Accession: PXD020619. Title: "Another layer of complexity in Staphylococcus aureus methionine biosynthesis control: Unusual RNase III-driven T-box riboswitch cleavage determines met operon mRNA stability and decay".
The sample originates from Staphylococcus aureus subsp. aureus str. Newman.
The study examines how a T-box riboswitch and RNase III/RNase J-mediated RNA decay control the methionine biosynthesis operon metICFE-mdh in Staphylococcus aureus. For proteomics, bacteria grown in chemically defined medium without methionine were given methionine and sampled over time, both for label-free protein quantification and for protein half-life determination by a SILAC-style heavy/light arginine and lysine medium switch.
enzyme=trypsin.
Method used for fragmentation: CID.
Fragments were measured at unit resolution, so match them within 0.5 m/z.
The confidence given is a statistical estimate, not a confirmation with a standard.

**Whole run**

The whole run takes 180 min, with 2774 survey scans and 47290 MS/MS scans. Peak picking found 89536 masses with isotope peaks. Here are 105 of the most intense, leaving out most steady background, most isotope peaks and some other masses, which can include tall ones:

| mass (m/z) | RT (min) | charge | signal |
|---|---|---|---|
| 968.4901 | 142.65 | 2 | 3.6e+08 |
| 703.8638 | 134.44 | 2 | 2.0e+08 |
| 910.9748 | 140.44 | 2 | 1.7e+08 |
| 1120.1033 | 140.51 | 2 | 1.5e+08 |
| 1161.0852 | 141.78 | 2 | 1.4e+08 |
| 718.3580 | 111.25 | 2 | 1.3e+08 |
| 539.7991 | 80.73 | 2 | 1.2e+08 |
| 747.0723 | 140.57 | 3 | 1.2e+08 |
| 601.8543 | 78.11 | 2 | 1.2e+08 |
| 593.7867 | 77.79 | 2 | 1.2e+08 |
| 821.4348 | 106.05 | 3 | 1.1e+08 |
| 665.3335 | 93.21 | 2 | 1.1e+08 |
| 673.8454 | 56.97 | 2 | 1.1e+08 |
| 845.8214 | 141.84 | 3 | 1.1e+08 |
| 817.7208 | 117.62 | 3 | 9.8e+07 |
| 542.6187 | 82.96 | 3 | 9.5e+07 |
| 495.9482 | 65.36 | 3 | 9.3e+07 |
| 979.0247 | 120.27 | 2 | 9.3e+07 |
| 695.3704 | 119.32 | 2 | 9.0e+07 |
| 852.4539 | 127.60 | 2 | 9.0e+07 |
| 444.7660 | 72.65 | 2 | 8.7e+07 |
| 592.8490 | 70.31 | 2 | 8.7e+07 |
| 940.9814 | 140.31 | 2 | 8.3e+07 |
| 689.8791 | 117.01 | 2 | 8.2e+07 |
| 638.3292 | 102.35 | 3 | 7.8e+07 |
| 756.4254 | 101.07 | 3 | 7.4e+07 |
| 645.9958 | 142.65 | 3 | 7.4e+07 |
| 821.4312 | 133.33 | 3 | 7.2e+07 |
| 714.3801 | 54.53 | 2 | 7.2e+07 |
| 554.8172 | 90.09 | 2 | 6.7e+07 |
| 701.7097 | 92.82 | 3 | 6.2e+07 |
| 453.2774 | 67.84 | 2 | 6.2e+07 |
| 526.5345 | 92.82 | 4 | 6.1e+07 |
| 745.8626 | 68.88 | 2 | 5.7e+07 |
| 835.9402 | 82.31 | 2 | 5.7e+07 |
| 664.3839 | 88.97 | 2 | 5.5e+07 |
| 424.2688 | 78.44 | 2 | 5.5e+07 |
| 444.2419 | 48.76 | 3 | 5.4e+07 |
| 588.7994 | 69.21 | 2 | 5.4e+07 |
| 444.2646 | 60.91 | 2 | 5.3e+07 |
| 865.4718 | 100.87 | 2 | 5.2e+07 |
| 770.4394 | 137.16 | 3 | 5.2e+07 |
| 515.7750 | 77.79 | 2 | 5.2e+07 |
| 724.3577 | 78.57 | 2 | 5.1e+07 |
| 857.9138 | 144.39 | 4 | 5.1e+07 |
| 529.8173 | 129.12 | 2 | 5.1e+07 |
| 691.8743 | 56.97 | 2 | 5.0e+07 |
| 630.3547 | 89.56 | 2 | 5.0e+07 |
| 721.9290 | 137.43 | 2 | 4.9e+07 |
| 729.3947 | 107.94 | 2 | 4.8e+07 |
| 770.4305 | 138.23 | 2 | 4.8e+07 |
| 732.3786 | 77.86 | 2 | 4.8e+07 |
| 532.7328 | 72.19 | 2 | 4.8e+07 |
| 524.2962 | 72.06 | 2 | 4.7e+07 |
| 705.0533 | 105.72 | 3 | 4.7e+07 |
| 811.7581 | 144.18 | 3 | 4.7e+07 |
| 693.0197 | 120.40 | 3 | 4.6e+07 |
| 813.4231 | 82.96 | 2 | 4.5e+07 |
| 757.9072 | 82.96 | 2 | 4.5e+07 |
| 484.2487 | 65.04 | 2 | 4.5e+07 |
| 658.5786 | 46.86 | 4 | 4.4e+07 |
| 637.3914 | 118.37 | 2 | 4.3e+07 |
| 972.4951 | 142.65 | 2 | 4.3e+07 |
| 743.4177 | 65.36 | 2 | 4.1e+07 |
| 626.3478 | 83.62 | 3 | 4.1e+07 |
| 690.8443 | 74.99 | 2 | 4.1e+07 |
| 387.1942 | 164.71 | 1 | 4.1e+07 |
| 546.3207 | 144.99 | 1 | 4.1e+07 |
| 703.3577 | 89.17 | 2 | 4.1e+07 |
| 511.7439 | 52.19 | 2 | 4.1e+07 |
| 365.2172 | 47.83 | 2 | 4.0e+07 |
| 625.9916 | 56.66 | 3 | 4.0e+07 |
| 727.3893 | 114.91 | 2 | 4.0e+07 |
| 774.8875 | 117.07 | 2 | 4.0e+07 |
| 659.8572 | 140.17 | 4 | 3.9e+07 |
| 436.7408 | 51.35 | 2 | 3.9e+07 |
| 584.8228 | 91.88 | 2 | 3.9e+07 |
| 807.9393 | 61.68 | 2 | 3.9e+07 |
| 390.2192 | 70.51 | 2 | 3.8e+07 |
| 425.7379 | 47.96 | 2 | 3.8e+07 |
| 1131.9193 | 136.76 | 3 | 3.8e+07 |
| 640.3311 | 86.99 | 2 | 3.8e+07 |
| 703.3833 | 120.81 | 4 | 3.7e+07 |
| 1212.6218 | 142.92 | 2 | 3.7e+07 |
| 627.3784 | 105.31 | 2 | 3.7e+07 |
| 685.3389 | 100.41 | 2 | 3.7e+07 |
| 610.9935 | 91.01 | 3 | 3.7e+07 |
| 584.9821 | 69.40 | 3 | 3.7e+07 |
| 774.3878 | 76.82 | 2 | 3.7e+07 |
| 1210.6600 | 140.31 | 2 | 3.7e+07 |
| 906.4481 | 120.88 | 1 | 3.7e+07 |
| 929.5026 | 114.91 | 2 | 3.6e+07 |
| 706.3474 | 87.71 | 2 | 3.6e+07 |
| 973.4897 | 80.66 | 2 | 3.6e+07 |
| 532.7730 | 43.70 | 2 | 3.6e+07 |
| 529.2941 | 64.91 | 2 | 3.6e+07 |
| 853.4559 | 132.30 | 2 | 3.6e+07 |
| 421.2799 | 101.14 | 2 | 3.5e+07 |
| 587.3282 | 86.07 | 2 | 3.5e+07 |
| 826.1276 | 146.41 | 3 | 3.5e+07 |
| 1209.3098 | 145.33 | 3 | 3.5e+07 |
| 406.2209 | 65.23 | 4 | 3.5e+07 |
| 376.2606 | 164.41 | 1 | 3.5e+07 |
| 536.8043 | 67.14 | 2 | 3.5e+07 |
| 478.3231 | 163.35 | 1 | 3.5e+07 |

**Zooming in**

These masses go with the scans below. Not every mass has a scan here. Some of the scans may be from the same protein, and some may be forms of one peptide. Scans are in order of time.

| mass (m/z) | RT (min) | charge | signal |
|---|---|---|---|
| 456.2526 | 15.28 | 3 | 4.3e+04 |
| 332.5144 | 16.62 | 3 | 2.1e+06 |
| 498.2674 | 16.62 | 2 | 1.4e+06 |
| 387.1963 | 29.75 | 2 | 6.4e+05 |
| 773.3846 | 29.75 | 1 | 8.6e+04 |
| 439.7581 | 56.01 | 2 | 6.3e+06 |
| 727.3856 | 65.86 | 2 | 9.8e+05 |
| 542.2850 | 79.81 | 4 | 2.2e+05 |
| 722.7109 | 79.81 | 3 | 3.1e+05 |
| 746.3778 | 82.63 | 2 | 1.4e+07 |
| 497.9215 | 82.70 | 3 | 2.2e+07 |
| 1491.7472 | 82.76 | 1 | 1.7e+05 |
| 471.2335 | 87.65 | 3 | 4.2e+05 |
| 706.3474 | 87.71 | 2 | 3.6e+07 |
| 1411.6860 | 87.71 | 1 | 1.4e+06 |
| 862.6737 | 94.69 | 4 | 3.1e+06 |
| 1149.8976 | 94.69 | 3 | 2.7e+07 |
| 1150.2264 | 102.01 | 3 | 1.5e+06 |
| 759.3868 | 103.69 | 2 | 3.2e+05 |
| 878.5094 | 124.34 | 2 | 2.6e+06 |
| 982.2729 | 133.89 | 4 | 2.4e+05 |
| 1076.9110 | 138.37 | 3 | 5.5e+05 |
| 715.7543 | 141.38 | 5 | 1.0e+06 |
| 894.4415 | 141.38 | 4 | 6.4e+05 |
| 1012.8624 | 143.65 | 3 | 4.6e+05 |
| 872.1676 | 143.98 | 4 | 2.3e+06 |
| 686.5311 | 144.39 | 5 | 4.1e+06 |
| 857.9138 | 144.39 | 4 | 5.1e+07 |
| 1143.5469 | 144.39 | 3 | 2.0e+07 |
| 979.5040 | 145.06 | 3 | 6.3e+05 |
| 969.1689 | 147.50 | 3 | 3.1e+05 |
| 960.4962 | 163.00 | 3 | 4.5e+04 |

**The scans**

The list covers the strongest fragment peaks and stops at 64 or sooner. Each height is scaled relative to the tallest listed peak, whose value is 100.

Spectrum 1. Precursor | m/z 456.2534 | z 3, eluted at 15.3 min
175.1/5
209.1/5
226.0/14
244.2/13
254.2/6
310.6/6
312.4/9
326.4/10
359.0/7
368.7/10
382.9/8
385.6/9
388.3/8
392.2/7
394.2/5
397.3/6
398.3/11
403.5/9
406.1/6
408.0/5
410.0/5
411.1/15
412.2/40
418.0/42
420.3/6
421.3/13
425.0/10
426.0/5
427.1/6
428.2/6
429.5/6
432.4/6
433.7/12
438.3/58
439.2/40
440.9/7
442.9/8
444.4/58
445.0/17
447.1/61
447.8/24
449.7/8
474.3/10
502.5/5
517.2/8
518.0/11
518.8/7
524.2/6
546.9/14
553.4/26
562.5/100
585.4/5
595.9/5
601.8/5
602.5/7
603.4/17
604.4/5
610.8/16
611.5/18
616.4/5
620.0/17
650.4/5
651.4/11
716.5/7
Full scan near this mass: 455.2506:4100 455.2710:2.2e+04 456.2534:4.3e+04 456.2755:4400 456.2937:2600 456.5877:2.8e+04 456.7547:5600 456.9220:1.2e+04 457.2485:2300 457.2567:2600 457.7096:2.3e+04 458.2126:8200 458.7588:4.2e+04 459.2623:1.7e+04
Ranking:
#1 DKAQAHIEAGAKK, almost certain, 99%
Fragment assignments: b2 = 244.2, b6^2 = 326.4, b7^2 = 382.9, y4 = 403.5, y12^3 = 418.0, b8-18^2 = 438.3, b8^2 = 447.1, y5 = 474.3, b11^2 = 546.9, y11^2 = 562.5, y6 = 603.4, y6 isotope = 604.4, b12^2 = 610.8, b6 = 651.4, y7 = 716.5

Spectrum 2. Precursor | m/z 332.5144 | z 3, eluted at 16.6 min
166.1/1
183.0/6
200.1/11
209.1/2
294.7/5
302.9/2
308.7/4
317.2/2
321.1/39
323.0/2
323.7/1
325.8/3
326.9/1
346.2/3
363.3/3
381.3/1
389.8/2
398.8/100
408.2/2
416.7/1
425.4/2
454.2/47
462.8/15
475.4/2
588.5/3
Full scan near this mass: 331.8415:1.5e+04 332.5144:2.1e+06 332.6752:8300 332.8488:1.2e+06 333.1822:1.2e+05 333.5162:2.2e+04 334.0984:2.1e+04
Ranking:
#1 AQAHIEAGAK, almost certain, 99%
Fragment assignments: b2-17 = 183.0, b2 = 200.1, y6^2 = 294.7, b6^2 = 325.8, y4 = 346.2, y7^2 = 363.3, y8^2 = 398.8, b4 = 408.2, y9^2 = 462.8, y5 = 475.4, y6 = 588.5

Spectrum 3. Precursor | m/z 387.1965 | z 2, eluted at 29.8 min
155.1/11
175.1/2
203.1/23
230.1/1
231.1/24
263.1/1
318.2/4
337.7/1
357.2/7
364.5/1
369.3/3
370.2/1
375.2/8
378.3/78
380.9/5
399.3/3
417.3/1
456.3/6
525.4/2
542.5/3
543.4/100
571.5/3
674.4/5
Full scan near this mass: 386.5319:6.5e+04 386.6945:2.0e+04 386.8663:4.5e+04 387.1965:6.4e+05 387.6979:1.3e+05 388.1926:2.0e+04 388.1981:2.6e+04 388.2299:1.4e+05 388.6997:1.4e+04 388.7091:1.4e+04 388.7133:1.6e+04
Ranking:
#1 VMSVGDR(+10.01), almost certain, 99%
Fragment assignments: a2 = 203.1, b2 = 231.1, b3 = 318.2, y3 = 357.2, prec-18^2 = 378.3, b4-18 = 399.3, b4 = 417.3, y5-18 = 525.4, y5 = 543.4, y6 = 674.4

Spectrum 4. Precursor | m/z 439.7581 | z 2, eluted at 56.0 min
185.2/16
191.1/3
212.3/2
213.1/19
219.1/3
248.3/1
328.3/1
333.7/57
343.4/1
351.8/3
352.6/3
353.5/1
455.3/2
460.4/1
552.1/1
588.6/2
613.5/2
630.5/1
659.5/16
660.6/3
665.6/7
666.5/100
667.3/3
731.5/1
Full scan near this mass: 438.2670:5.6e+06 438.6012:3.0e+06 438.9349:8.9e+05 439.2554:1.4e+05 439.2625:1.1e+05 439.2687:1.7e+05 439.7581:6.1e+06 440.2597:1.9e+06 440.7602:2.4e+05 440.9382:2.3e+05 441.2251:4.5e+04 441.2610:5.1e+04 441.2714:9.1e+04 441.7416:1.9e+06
Ranking:
#1 VIPEIDGK(+8.01), about even, 60%
#2 something unlisted, about even, 40%
Fragment assignments: a2 = 185.2, b2 = 213.1, y6^2 = 333.7, y6 = 666.5

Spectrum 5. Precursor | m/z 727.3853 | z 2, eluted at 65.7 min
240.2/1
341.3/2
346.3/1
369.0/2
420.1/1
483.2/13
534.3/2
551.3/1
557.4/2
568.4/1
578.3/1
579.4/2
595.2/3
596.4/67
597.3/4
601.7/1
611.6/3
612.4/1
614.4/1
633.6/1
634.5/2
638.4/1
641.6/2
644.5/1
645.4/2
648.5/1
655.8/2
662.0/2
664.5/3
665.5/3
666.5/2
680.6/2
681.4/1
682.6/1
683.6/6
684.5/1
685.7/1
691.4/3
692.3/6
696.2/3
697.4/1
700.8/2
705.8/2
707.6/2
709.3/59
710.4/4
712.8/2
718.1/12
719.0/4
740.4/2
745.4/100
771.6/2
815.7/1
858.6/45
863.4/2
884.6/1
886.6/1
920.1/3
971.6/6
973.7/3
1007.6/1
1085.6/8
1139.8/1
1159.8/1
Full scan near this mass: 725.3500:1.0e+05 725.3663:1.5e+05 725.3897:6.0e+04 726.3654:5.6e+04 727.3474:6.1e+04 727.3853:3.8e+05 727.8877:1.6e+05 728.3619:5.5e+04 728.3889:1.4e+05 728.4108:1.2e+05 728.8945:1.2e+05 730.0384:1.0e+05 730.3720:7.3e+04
Ranking:
#1 (+26.02)-AAAENIIPNSTGAAK, highly likely, 90%
Fragment assignments: b4 = 369.0, b5 = 483.2, b6 = 596.4, b6 isotope = 597.3, b7-18 = 691.4, b7-17 = 692.3, b7 = 709.3, b7 isotope = 710.4, prec-18^2 = 718.1, y8 = 745.4, y9 = 858.6, y10 = 971.6, y11 = 1085.6

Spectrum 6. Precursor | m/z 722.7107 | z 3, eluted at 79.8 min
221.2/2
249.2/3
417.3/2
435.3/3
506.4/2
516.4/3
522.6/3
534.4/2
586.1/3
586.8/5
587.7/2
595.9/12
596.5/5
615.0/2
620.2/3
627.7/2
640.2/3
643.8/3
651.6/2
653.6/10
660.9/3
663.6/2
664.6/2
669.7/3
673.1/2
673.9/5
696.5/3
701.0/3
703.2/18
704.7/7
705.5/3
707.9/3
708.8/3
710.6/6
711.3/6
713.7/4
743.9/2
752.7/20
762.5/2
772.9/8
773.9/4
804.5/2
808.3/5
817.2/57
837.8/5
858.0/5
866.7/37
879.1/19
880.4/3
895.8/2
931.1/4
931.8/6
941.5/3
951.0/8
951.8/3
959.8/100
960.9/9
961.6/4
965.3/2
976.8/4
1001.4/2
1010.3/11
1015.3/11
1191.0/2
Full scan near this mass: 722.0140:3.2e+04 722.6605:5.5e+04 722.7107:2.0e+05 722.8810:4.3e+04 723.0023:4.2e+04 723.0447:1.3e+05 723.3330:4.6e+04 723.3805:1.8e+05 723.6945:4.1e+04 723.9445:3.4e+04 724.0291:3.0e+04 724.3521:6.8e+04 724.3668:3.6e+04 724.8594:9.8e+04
Ranking:
#1 FTGEVEVVDGGFRVNGKEVK, almost certain, 99%
Fragment assignments: b2 = 249.2, b4 = 435.3, b5 = 534.4, y11^2 = 595.9, y12^2 = 653.6, y13^2 = 703.2, y14^2 = 752.7, y15^2 = 817.2, y16^2 = 866.7, y17^2 = 931.1, y18-17^2 or y18-18^2 = 951.0, y18^2 = 959.8, y19^2 = 1010.3

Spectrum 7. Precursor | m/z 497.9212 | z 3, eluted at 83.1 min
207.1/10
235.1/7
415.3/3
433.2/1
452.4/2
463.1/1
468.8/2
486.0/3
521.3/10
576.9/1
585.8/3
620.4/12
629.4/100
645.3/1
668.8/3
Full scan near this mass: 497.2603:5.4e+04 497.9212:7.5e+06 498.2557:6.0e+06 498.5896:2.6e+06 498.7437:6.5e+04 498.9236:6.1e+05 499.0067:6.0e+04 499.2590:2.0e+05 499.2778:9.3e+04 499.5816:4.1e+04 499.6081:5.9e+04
Ranking:
#1 SFSEPDASKLPWK, highly likely, 90%
Fragment assignments: a2 = 207.1, b2 = 235.1, y7^2 = 415.3, y9^2 = 521.3, y10^2 = 585.8, y11-18^2 = 620.4, y11^2 = 629.4

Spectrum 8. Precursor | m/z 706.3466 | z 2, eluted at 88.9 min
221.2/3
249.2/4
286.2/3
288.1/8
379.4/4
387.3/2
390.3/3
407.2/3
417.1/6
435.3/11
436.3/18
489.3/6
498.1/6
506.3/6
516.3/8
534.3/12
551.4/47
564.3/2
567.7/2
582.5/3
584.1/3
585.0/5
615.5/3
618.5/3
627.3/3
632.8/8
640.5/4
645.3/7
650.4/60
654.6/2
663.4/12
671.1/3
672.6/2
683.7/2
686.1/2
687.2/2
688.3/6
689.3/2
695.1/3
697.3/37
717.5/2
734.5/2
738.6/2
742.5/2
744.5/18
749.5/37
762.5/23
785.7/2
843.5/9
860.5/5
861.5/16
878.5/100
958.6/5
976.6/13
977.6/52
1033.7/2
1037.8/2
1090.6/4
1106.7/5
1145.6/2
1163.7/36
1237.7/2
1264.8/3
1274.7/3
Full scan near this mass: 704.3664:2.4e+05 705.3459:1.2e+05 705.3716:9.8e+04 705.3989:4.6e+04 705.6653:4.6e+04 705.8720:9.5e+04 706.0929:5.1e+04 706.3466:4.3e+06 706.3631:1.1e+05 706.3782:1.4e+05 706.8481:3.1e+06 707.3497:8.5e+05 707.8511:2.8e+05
Against scan 6, the neutral mass is about 754.43 Da lighter. The peaks in common include that scan's b2, b4 and b5. Moved by the same mass, divided by the ion's charge: scan 6's y18^2 to 582.5 (y11^2 here).
Ranking:
#1 FTGEVEVVDGGFR, almost certain, 99%
Fragment assignments: a2 = 221.2, b2 = 249.2, y3 = 379.4, a4 = 407.2, b4 = 435.3, y4 = 436.3, a5 = 506.3, b5-18 = 516.3, b5 = 534.3, y5 = 551.4, y11^2 = 582.5, b6-18 = 645.3, y6 = 650.4, b6 = 663.4, prec-18^2 = 697.3, a7 = 734.5, b7-18 = 744.5, y7 = 749.5, b7 = 762.5, b8-18 = 843.5, y8-18 = 860.5, b8 or y8-17 = 861.5, y8 = 878.5, b9-18 = 958.6, b9 = 976.6, y9 = 977.6, b10 = 1033.7, b11 = 1090.6, y10 = 1106.7, y11-18 = 1145.6, y11 = 1163.7, b12 = 1237.7, y12 = 1264.8

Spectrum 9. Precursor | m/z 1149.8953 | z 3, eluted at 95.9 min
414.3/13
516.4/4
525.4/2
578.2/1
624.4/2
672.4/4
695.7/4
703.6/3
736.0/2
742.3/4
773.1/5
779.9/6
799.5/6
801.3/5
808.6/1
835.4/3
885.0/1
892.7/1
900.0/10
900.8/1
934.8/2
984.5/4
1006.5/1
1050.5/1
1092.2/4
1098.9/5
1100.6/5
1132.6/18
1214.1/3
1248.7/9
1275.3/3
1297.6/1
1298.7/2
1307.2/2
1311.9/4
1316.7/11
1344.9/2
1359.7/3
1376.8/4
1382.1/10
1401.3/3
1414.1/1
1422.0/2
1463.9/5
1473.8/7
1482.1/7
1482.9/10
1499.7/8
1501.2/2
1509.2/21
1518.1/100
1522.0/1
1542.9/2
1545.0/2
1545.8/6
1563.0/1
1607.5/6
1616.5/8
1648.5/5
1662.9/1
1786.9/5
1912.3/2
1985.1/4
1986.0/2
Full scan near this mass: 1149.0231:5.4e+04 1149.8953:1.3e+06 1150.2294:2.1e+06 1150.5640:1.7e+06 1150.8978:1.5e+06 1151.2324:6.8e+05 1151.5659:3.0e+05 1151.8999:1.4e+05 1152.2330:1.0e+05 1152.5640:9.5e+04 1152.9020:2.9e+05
Ranking:
#1 TIVFNTNHQELDGSETVVSGASC(+57.02)TTNSLAPVAK, highly likely, 90%
Fragment assignments: y4 = 414.3, y16-18^2 = 773.1, y8 = 799.5, b21^2 = 1100.6, y23^2 = 1132.6, y12 = 1248.7, y14-17 = 1359.7, y14 = 1376.8, b26^2 = 1382.1, y15 = 1463.9, b28^2 = 1482.1, b29-18^2 or b29-17^2 = 1509.2, b29^2 = 1518.1, y16-17 = 1545.8, b16 = 1786.9, b18 = 1985.1, b18 isotope = 1986.0

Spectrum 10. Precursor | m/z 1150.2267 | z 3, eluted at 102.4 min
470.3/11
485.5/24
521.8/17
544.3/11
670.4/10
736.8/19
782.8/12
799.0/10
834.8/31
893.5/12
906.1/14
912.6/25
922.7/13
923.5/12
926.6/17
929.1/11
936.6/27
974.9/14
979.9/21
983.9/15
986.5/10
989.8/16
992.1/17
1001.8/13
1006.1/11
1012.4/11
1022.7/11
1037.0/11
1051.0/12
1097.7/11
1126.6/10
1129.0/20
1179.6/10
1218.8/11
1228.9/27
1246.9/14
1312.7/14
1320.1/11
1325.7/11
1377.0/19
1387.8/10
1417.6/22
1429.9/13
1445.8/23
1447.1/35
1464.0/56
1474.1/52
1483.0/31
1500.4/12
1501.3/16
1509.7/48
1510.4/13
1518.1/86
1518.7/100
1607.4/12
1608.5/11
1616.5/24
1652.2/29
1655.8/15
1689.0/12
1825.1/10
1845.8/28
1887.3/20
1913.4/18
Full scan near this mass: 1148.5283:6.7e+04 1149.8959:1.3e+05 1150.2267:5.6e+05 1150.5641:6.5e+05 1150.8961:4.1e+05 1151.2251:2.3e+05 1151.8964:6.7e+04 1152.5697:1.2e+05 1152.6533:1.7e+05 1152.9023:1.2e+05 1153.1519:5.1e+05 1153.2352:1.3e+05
Ranking:
#1 TIVFN(+0.98)TNHQELDGSETVVSGASC(+57.02)TTNSLAPVAK, less likely, 35%
#2 TIVFNTN(+0.98)HQELDGSETVVSGASC(+57.02)TTNSLAPVAK, less likely, 35%
#3 TIVFNTNHQ(+0.98)ELDGSETVVSGASC(+57.02)TTNSLAPVAK, less likely, 10%
#4 something unlisted, less likely, 20%
Fragment assignments, taking the likeliest candidate: y5 = 485.5, y10 = 1001.8, b25^2 = 1325.7, y14 = 1377.0, y15 = 1464.0, b28-18^2 = 1474.1, b28^2 = 1483.0, b29-18^2 = 1509.7, b29^2 = 1518.1, b31^2 = 1616.5, b32^2 = 1652.2, b17 = 1887.3

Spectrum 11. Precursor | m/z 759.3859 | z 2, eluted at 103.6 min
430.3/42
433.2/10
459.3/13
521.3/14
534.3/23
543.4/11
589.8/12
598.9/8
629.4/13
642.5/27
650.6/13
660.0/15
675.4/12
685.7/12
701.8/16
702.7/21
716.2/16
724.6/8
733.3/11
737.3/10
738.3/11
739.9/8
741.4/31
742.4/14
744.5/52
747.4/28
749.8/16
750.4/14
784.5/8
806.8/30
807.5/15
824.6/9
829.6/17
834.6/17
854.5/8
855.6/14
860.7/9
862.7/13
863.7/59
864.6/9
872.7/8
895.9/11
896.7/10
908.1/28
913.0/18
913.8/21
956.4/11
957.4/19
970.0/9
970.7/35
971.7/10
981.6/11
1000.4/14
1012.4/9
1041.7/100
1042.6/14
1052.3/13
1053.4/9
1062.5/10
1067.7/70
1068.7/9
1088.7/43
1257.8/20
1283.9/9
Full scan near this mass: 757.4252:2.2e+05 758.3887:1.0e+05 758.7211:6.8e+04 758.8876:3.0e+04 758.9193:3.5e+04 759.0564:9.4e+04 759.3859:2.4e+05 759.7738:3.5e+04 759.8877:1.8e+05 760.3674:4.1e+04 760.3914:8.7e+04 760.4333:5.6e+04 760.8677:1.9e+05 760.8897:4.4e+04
Ranking: unknown

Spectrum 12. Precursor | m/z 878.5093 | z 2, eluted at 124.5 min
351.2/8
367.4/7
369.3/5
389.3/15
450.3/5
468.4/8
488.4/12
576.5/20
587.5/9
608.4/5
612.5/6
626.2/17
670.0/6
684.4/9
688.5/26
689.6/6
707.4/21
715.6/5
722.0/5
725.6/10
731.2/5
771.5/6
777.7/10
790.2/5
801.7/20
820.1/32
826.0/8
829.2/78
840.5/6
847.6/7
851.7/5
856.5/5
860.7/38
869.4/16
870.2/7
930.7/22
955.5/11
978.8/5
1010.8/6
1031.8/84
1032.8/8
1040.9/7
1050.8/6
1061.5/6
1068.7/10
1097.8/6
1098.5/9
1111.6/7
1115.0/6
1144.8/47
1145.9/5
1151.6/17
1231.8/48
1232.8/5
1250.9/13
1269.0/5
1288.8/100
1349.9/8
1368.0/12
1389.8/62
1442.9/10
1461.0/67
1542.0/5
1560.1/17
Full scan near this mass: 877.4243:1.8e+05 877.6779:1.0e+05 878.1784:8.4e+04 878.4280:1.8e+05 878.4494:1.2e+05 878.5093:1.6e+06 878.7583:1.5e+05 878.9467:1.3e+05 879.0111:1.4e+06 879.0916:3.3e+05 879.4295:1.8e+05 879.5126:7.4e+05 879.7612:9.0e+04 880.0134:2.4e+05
Ranking:
#1 VPVATGSLTELTVVLEK, almost certain, 99%
Fragment assignments: b4 = 367.4, y3 = 389.3, b5-18 = 450.3, b5 = 468.4, y4 = 488.4, y5 = 587.5, b7 = 612.5, y6 = 688.5, y6 isotope = 689.6, b8-18 = 707.4, b8 = 725.6, y14^2 = 731.2, y15-18^2 = 771.5, y7 = 801.7, y16-18^2 = 820.1, y16^2 = 829.2, prec-18^2 = 869.4, y8 = 930.7, b10 = 955.5, y9 = 1031.8, y9 isotope = 1032.8, b11-18 = 1050.8, b11 = 1068.7, y10 = 1144.8, y10 isotope = 1145.9, y11 = 1231.8, y11 isotope = 1232.8, b13-18 = 1250.9, b13 = 1269.0, y12 = 1288.8, b14-18 = 1349.9, b14 = 1368.0, y13 = 1389.8, y14-18 = 1442.9, y14 = 1461.0, y15-18 = 1542.0, y15 = 1560.1

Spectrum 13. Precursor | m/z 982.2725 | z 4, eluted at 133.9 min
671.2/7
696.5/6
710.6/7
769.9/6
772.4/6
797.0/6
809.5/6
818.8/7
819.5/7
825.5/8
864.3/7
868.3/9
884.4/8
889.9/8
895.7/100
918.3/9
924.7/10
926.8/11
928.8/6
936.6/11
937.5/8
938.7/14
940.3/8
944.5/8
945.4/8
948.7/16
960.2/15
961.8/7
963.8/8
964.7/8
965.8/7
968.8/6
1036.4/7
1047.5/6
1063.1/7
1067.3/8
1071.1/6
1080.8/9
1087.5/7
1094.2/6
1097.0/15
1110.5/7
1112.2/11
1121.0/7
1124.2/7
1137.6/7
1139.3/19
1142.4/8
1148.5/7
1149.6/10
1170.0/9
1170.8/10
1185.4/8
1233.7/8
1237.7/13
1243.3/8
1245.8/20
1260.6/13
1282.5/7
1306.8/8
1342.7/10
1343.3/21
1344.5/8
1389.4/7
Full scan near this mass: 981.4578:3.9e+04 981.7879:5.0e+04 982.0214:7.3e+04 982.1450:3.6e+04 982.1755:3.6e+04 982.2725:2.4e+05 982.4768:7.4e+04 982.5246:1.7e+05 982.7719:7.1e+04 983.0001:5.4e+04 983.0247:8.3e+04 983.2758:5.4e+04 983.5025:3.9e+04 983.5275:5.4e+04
Ranking:
#1 LDGGAQRVPVATGSLTELTVVLEKQDVTVEQVNEAMK selected as M+1, more likely than not, 70%
#2 something unlisted, less likely, 30%
Fragment assignments: y7 = 819.5, b27^3 = 926.8, y8 or y26-18^3 = 948.7, y19^2 or b22-18^2 = 1080.8, b32^3 = 1112.2, b36^3 = 1260.6, y24-18^2 = 1343.3, b27^2 = 1389.4

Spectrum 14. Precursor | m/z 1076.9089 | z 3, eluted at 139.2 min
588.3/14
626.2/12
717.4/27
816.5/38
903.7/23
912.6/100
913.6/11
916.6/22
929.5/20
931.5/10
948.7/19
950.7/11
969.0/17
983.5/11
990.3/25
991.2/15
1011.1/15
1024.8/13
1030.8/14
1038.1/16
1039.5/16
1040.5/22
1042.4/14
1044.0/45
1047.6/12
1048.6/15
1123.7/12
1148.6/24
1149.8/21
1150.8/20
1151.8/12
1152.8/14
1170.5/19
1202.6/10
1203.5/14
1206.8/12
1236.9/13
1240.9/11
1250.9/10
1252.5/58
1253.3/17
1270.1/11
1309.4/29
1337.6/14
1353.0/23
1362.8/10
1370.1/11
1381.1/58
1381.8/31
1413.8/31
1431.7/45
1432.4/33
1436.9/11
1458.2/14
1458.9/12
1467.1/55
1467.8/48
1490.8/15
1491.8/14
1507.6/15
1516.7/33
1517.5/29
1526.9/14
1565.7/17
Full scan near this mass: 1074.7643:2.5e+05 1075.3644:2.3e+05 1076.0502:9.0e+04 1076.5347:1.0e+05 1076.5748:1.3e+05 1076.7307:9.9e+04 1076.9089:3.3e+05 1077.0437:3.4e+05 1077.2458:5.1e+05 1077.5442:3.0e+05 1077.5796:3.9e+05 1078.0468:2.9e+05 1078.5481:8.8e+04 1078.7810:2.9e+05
Ranking:
#1 VPVATGSLTELTVVLEKQDVTVEQVNEAMK selected as M+1, less likely, 35%
#2 VPVATGSLTELTVVLEKQ(+0.98)DVTVEQVNEAMK, less likely, 35%
#3 VPVATGSLTELTVVLEKQDVTVEQVN(+0.98)EAMK, less likely, 10%
#4 VPVATGSLTELTVVLEKQDVTVEQ(+0.98)VNEAMK, less likely, 5%
#5 something unlisted, less likely, 15%
Fragment assignments, taking the likeliest candidate: b20^2 or a11 = 1040.5, y29^3 = 1044.0, y9 = 1047.6, y10 = 1148.6, y10 isotope = 1149.8, y22^2 = 1252.5, y12 = 1362.8, y25^2 = 1381.1, y26^2 = 1431.7, y27^2 = 1467.1, y13 = 1490.8, y13 isotope = 1491.8, y28^2 = 1516.7

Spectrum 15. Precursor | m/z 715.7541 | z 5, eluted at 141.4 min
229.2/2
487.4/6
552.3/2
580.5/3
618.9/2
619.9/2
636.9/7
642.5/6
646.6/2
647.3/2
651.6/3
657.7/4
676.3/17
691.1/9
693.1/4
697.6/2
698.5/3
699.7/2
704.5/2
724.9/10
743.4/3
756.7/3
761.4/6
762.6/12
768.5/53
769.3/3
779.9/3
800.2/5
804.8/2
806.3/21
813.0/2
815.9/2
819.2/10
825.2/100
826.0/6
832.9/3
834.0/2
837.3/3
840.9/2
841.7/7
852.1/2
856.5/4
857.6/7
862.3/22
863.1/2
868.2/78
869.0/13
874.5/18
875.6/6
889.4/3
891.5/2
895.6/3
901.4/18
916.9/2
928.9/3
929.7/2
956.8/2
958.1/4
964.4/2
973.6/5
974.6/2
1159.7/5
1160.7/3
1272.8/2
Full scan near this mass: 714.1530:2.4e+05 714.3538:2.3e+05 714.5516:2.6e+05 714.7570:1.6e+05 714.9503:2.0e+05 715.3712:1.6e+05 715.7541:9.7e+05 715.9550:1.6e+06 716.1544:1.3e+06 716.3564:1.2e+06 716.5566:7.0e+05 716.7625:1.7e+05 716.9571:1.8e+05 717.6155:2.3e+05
Ranking:
#1 VLNDDFGLVEGLMTTIHAYTGDQNTQDAPHR(+10.01)K(+8.01), almost certain, 99%
Fragment assignments: a6 = 676.3, y18^3 = 691.1, y12^2 = 693.1, b6 = 704.5, y19^3 = 724.9, b7 = 761.4, y20-18^3 = 762.6, y20^3 = 768.5, y21^3 = 806.3, y22-18^3 = 819.2, y22^3 or y14^2 = 825.2, b8-18 = 856.5, b8-17 = 857.6, y23-18^3 = 862.3, y23^3 = 868.2, b8 = 874.5, b8 isotope = 875.6, y24^3 = 901.4, b9 = 973.6, b9 isotope = 974.6, b11 = 1159.7, b11 isotope = 1160.7, b12 = 1272.8

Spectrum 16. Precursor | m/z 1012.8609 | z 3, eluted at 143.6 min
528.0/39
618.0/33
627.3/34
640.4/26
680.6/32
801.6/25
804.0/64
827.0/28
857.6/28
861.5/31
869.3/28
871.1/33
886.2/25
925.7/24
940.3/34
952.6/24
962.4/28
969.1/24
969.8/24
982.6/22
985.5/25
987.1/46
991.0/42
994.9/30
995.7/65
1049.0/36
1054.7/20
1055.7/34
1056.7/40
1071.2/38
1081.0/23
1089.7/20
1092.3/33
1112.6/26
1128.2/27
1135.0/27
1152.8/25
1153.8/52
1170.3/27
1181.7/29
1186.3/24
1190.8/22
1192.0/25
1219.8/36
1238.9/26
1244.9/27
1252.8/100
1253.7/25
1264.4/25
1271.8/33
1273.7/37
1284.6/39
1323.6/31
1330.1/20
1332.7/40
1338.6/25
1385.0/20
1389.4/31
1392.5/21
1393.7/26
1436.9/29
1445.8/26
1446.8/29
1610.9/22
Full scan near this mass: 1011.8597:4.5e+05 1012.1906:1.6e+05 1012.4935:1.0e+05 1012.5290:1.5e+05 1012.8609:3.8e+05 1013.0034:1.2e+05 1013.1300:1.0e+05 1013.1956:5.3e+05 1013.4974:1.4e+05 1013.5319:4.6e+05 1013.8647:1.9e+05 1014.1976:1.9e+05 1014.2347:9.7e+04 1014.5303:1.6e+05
Ranking:
#1 RIQEVEGLEVVAVN(+0.98)DLTDDDMLAHLLK, highly likely, 90%
Fragment assignments: b9^2 = 528.0, b11^2 = 627.3, b15^2 = 827.0, y15^2 = 857.6, b8 = 925.7, y8 = 940.3, b18-18^2 = 982.6, b19^2 = 1049.0, b9 = 1054.7, y9 = 1055.7, y19^2 = 1056.7, b10 = 1153.8, b22-18^2 = 1219.8, b11 = 1252.8, b11 isotope = 1253.7, b23^2 = 1264.4, y11 = 1271.8, b24^2 = 1332.7, b25^2 = 1389.4, b26-18^2 = 1436.9, b26^2 = 1445.8

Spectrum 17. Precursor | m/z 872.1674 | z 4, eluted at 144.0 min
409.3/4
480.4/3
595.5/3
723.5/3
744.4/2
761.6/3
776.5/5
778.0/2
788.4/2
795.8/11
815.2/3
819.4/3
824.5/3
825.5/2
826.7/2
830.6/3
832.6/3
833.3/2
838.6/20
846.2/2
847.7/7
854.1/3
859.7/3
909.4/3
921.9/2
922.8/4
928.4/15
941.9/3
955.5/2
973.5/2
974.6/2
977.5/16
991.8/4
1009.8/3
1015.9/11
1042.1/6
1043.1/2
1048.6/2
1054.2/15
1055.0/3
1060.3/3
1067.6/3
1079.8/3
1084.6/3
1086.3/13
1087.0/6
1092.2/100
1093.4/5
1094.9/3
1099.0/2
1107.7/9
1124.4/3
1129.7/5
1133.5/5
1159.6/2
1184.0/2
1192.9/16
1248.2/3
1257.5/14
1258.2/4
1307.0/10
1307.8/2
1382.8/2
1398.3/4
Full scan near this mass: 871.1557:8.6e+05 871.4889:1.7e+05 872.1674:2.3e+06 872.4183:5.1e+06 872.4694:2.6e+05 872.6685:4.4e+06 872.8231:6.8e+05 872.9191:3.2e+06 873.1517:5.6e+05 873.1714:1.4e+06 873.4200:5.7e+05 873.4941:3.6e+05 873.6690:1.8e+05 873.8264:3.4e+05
Ranking:
#1 VLNDDFGLVEGLMTTIH(+57.02)AYTGDQNTQDAPHR, about even, 45%
#2 VLNDDFGLVEGLMTTIHAYTGD(+57.02)QNTQDAPHR, less likely, 25%
#3 something unlisted, less likely, 30%
Fragment assignments, taking the likeliest candidate: y3 = 409.3, y4 = 480.4, y5 = 595.5, y6 = 723.5, y21^3 = 795.8, y7 = 824.5, y7 isotope = 825.5, y22^3 = 838.6, y25^3 = 928.4, b9 = 973.5, y26^3 = 977.5, y27^3 = 1015.9, y18^2 = 1042.1, y28^3 = 1054.2, b10-18 = 1084.6, y29^3 = 1092.2, y19^2 = 1107.7, b11 = 1159.6, y21^2 = 1192.9, y22^2 = 1257.5, y23^2 = 1307.0

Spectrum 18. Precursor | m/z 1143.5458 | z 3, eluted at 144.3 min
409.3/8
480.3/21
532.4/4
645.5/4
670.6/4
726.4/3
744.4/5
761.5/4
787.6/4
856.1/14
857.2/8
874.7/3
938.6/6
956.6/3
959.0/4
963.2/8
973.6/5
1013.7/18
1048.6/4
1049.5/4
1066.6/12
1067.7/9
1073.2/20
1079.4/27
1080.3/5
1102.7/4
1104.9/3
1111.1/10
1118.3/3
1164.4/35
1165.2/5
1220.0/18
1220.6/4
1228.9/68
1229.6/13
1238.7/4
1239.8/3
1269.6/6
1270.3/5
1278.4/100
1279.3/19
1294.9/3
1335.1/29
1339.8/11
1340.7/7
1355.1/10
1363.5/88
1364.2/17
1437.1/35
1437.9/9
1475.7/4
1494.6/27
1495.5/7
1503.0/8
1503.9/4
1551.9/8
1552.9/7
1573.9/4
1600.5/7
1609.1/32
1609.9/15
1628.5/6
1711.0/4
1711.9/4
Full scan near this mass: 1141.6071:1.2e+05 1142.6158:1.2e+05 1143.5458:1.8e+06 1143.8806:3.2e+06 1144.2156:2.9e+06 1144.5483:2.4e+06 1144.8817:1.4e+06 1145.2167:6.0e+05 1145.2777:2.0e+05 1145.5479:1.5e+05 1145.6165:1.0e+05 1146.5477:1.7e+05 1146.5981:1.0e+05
Relative to scan 15, the neutral mass is about 146.12 Da lighter. The peaks in common include scan 15's b7, b8 and b9.
Ranking:
#1 VLNDDFGLVEGLMTTIHAYTGDQNTQDAPHR, almost certain, 99%
Fragment assignments: y3 = 409.3, y4 = 480.3, b7-17 = 744.4, b7 = 761.5, y14^2 = 787.6, y15^2 = 856.1, b8 = 874.7, y8 = 938.6, b9-17 = 956.6, y17^2 = 963.2, b9 = 973.6, y18^2 = 1013.7, y9-18 = 1048.6, y9-17 = 1049.5, y9 = 1066.6, y9 isotope = 1067.7, y29^3 = 1073.2, y19^2 = 1079.4, b10 = 1102.7, y21^2 = 1164.4, y22-18^2 = 1220.0, y11-18 = 1220.6, y22^2 = 1228.9, y11 = 1238.7, y11 isotope = 1239.8, y23^2 = 1278.4, y24^2 = 1335.1, y12 = 1339.8, y12 isotope = 1340.7, y25^2 = 1363.5, y26^2 = 1437.1, y27^2 = 1494.6, y13 = 1503.0, y13 isotope = 1503.9, y28^2 = 1551.9, y14 = 1573.9, y29^2 = 1609.1, y15 = 1711.0, y15 isotope = 1711.9

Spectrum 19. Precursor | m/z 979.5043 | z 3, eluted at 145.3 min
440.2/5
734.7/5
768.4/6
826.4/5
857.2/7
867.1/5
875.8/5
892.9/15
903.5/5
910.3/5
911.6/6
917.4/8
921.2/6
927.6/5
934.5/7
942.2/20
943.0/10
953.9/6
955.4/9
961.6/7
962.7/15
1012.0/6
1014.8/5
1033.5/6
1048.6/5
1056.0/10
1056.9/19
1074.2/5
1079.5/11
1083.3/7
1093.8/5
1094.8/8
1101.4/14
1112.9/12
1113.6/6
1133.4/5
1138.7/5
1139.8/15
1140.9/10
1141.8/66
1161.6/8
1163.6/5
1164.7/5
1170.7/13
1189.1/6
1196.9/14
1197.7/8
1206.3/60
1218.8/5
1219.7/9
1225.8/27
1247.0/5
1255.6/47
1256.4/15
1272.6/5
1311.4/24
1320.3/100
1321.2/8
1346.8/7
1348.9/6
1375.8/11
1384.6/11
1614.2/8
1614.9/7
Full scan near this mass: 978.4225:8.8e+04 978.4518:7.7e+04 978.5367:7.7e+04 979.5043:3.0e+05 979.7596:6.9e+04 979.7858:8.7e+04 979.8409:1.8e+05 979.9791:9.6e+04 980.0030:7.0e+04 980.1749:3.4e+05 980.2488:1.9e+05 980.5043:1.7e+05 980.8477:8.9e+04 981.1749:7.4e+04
Ranking:
#1 (+57.02)-IQEVEGLEVVAVNDLTDDDMLAHLLK, less likely, 35%
#2 something unlisted, more likely than not, 65%
Fragment assignments: b7 = 826.4, y15^2 = 857.2, y16^2 = 892.9, y17^2 = 942.2, b8 = 955.4, y19^2 = 1056.0, b19^2 = 1056.9, y20^2 or b20-18^2 = 1112.9, y10 = 1170.7, y23^2 = 1255.6, y12 = 1384.6

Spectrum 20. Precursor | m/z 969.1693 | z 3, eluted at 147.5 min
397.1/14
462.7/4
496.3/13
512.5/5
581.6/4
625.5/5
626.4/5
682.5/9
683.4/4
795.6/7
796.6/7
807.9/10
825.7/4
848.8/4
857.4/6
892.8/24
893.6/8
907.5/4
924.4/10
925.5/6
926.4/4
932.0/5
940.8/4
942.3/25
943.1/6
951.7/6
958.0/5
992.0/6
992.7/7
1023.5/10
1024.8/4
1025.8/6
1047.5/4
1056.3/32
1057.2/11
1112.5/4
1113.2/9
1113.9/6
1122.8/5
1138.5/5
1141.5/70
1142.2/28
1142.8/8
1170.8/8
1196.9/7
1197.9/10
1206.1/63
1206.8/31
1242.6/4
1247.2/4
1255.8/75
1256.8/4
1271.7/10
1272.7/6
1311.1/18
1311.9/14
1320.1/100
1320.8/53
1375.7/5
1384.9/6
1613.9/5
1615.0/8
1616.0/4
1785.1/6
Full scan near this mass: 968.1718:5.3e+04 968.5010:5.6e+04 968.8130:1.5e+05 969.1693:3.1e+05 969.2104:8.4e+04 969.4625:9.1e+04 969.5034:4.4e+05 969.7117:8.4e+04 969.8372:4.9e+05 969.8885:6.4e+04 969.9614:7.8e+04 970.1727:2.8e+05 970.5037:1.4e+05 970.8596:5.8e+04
Ranking:
#1 (+26.02)-IQEVEGLEVVAVNDLTDDDMLAHLLK, highly likely, 90%
Fragment assignments: b3 = 397.1, b4 = 496.3, y5 = 581.6, b5 = 625.5, b6 = 682.5, b6 isotope = 683.4, b7 = 795.6, y7 = 825.7, y16^2 = 892.8, b8-17 = 907.5, b8 = 924.4, b8 isotope = 925.5, y17^2 = 942.3, b9 = 1023.5, y19^2 = 1056.3, y20^2 = 1112.5, b10 = 1122.8, y21^2 = 1141.5, y10 = 1170.8, y22^2 = 1206.1, y11 = 1271.7, y11 isotope = 1272.7, y24-18^2 or y24-17^2 = 1311.1, y24^2 = 1320.1, y12 = 1384.9, y14 = 1613.9

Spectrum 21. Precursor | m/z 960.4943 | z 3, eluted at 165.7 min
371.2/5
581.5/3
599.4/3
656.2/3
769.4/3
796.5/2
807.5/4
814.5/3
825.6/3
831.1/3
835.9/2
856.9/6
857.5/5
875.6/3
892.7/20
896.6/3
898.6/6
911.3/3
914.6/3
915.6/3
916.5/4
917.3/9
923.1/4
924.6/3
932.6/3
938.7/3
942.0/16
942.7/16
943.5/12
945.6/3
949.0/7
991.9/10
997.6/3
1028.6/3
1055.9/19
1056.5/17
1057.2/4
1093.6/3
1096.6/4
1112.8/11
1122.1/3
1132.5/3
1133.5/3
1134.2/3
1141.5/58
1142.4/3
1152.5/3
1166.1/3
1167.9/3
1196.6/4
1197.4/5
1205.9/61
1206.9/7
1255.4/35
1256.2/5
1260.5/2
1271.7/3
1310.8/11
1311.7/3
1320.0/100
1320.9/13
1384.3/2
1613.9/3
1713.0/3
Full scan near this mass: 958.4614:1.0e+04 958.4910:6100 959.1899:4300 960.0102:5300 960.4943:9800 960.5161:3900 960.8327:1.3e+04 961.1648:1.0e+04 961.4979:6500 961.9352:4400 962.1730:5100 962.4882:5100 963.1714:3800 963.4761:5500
Against scan 20, this peptide measures about 26.03 Da lighter. Recurring here: that scan's y14, y16^2, y17^2, y19^2, y20^2, y21^2, y22^2 and y24^2. Moved by the same mass: that scan's b3 to 371.2, b5 to 599.4, b7 to 769.4, b8 to 898.6, b9 to 997.6.
Ranking:
#1 IQEVEGLEVVAVNDLTDDDMLAHLLK, almost certain, 99%
Fragment assignments: b3 = 371.2, b5 = 599.4, b7 = 769.4, y7 = 825.6, y16^2 = 892.7, b8 = 898.6, y25-18^3 or y25-17^3 = 917.3, y17^2 = 942.0, y18^2 = 991.9, b9 = 997.6, y19^2 = 1056.5, b20^2 = 1093.6, b10 = 1096.6, y20^2 = 1112.8, y21^2 = 1141.5, b11 = 1167.9, y22^2 = 1205.9, y23^2 = 1255.4, y11 = 1271.7, b24^2 or y24-18^2 = 1310.8, y24^2 = 1320.0, y14 = 1613.9, y15 = 1713.0

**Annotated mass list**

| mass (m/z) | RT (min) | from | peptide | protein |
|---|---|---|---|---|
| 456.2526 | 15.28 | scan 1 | DKAQAHIEAGAKK | gapA |
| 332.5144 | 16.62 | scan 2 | AQAHIEAGAK | gapA |
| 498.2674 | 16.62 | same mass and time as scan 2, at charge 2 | AQAHIEAGAK | gapA |
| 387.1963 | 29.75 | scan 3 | VMSVGDR(+10.01) | gapA |
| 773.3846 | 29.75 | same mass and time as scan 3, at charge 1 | VMSVGDR(+10.01) | gapA |
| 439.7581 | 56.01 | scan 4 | VIPEIDGK(+8.01) (uncertain) | gapA, if the peptide is right |
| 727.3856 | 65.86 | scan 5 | (+26.02)-AAAENIIPNSTGAAK | gapA |
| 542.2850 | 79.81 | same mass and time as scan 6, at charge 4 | FTGEVEVVDGGFRVNGKEVK | gapA |
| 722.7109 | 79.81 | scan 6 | FTGEVEVVDGGFRVNGKEVK | gapA |
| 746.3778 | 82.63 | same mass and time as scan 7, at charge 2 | SFSEPDASKLPWK | gapA |
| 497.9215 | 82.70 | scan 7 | SFSEPDASKLPWK | gapA |
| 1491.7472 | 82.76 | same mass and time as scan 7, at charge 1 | SFSEPDASKLPWK | gapA |
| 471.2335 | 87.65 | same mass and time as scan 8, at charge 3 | FTGEVEVVDGGFR | gapA |
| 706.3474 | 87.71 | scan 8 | FTGEVEVVDGGFR | gapA |
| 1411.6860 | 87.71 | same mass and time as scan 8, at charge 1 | FTGEVEVVDGGFR | gapA |
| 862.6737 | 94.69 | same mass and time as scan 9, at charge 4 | TIVFNTNHQELDGSETVVSGASC(+57.02)TTNSLAPVAK | gapA |
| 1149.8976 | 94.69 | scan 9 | TIVFNTNHQELDGSETVVSGASC(+57.02)TTNSLAPVAK | gapA |
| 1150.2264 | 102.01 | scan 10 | TIVFN(+0.98)TNHQELDGSETVVSGASC(+57.02)TTNSLAPVAK (only a guess) | gapA, if the peptide is right |
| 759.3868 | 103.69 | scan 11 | not assigned | - |
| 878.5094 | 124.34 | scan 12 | VPVATGSLTELTVVLEK | gapA |
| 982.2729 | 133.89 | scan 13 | LDGGAQRVPVATGSLTELTVVLEKQDVTVEQVNEAMK selected as M+1 (uncertain) | gapA, if the peptide is right |
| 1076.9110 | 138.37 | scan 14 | VPVATGSLTELTVVLEKQDVTVEQVNEAMK selected as M+1 (modification uncertain) | gapA |
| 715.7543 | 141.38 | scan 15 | VLNDDFGLVEGLMTTIHAYTGDQNTQDAPHR(+10.01)K(+8.01) | gapA |
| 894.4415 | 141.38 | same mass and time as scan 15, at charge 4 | VLNDDFGLVEGLMTTIHAYTGDQNTQDAPHR(+10.01)K(+8.01) | gapA |
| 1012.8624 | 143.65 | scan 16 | RIQEVEGLEVVAVN(+0.98)DLTDDDMLAHLLK | gapA |
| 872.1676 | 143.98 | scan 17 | VLNDDFGLVEGLMTTIH(+57.02)AYTGDQNTQDAPHR (only a guess) | gapA, if the peptide is right |
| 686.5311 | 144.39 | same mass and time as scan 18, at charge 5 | VLNDDFGLVEGLMTTIHAYTGDQNTQDAPHR | gapA |
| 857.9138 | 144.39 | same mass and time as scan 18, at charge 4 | VLNDDFGLVEGLMTTIHAYTGDQNTQDAPHR | gapA |
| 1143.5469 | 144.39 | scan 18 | VLNDDFGLVEGLMTTIHAYTGDQNTQDAPHR | gapA |
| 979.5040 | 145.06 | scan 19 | (+57.02)-IQEVEGLEVVAVNDLTDDDMLAHLLK (only a guess) | gapA, if the peptide is right |
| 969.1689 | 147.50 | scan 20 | (+26.02)-IQEVEGLEVVAVNDLTDDDMLAHLLK | gapA |
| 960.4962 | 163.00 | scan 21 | IQEVEGLEVVAVNDLTDDDMLAHLLK | gapA |

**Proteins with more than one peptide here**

- Scans 1, 2, 3, 5, 6, 7, 8, 9, 12, 14, 15, 16, 18, 20 and 21: 14 peptides of Glyceraldehyde-3-phosphate dehydrogenase (gapA, P0A038). These scans cover residues 20-46, 54-86, 104-116, 129-193, 201-215, 235-264 and 299-305 of its 336 residues. Scans 4, 10, 13, 17 and 19 may belong here too.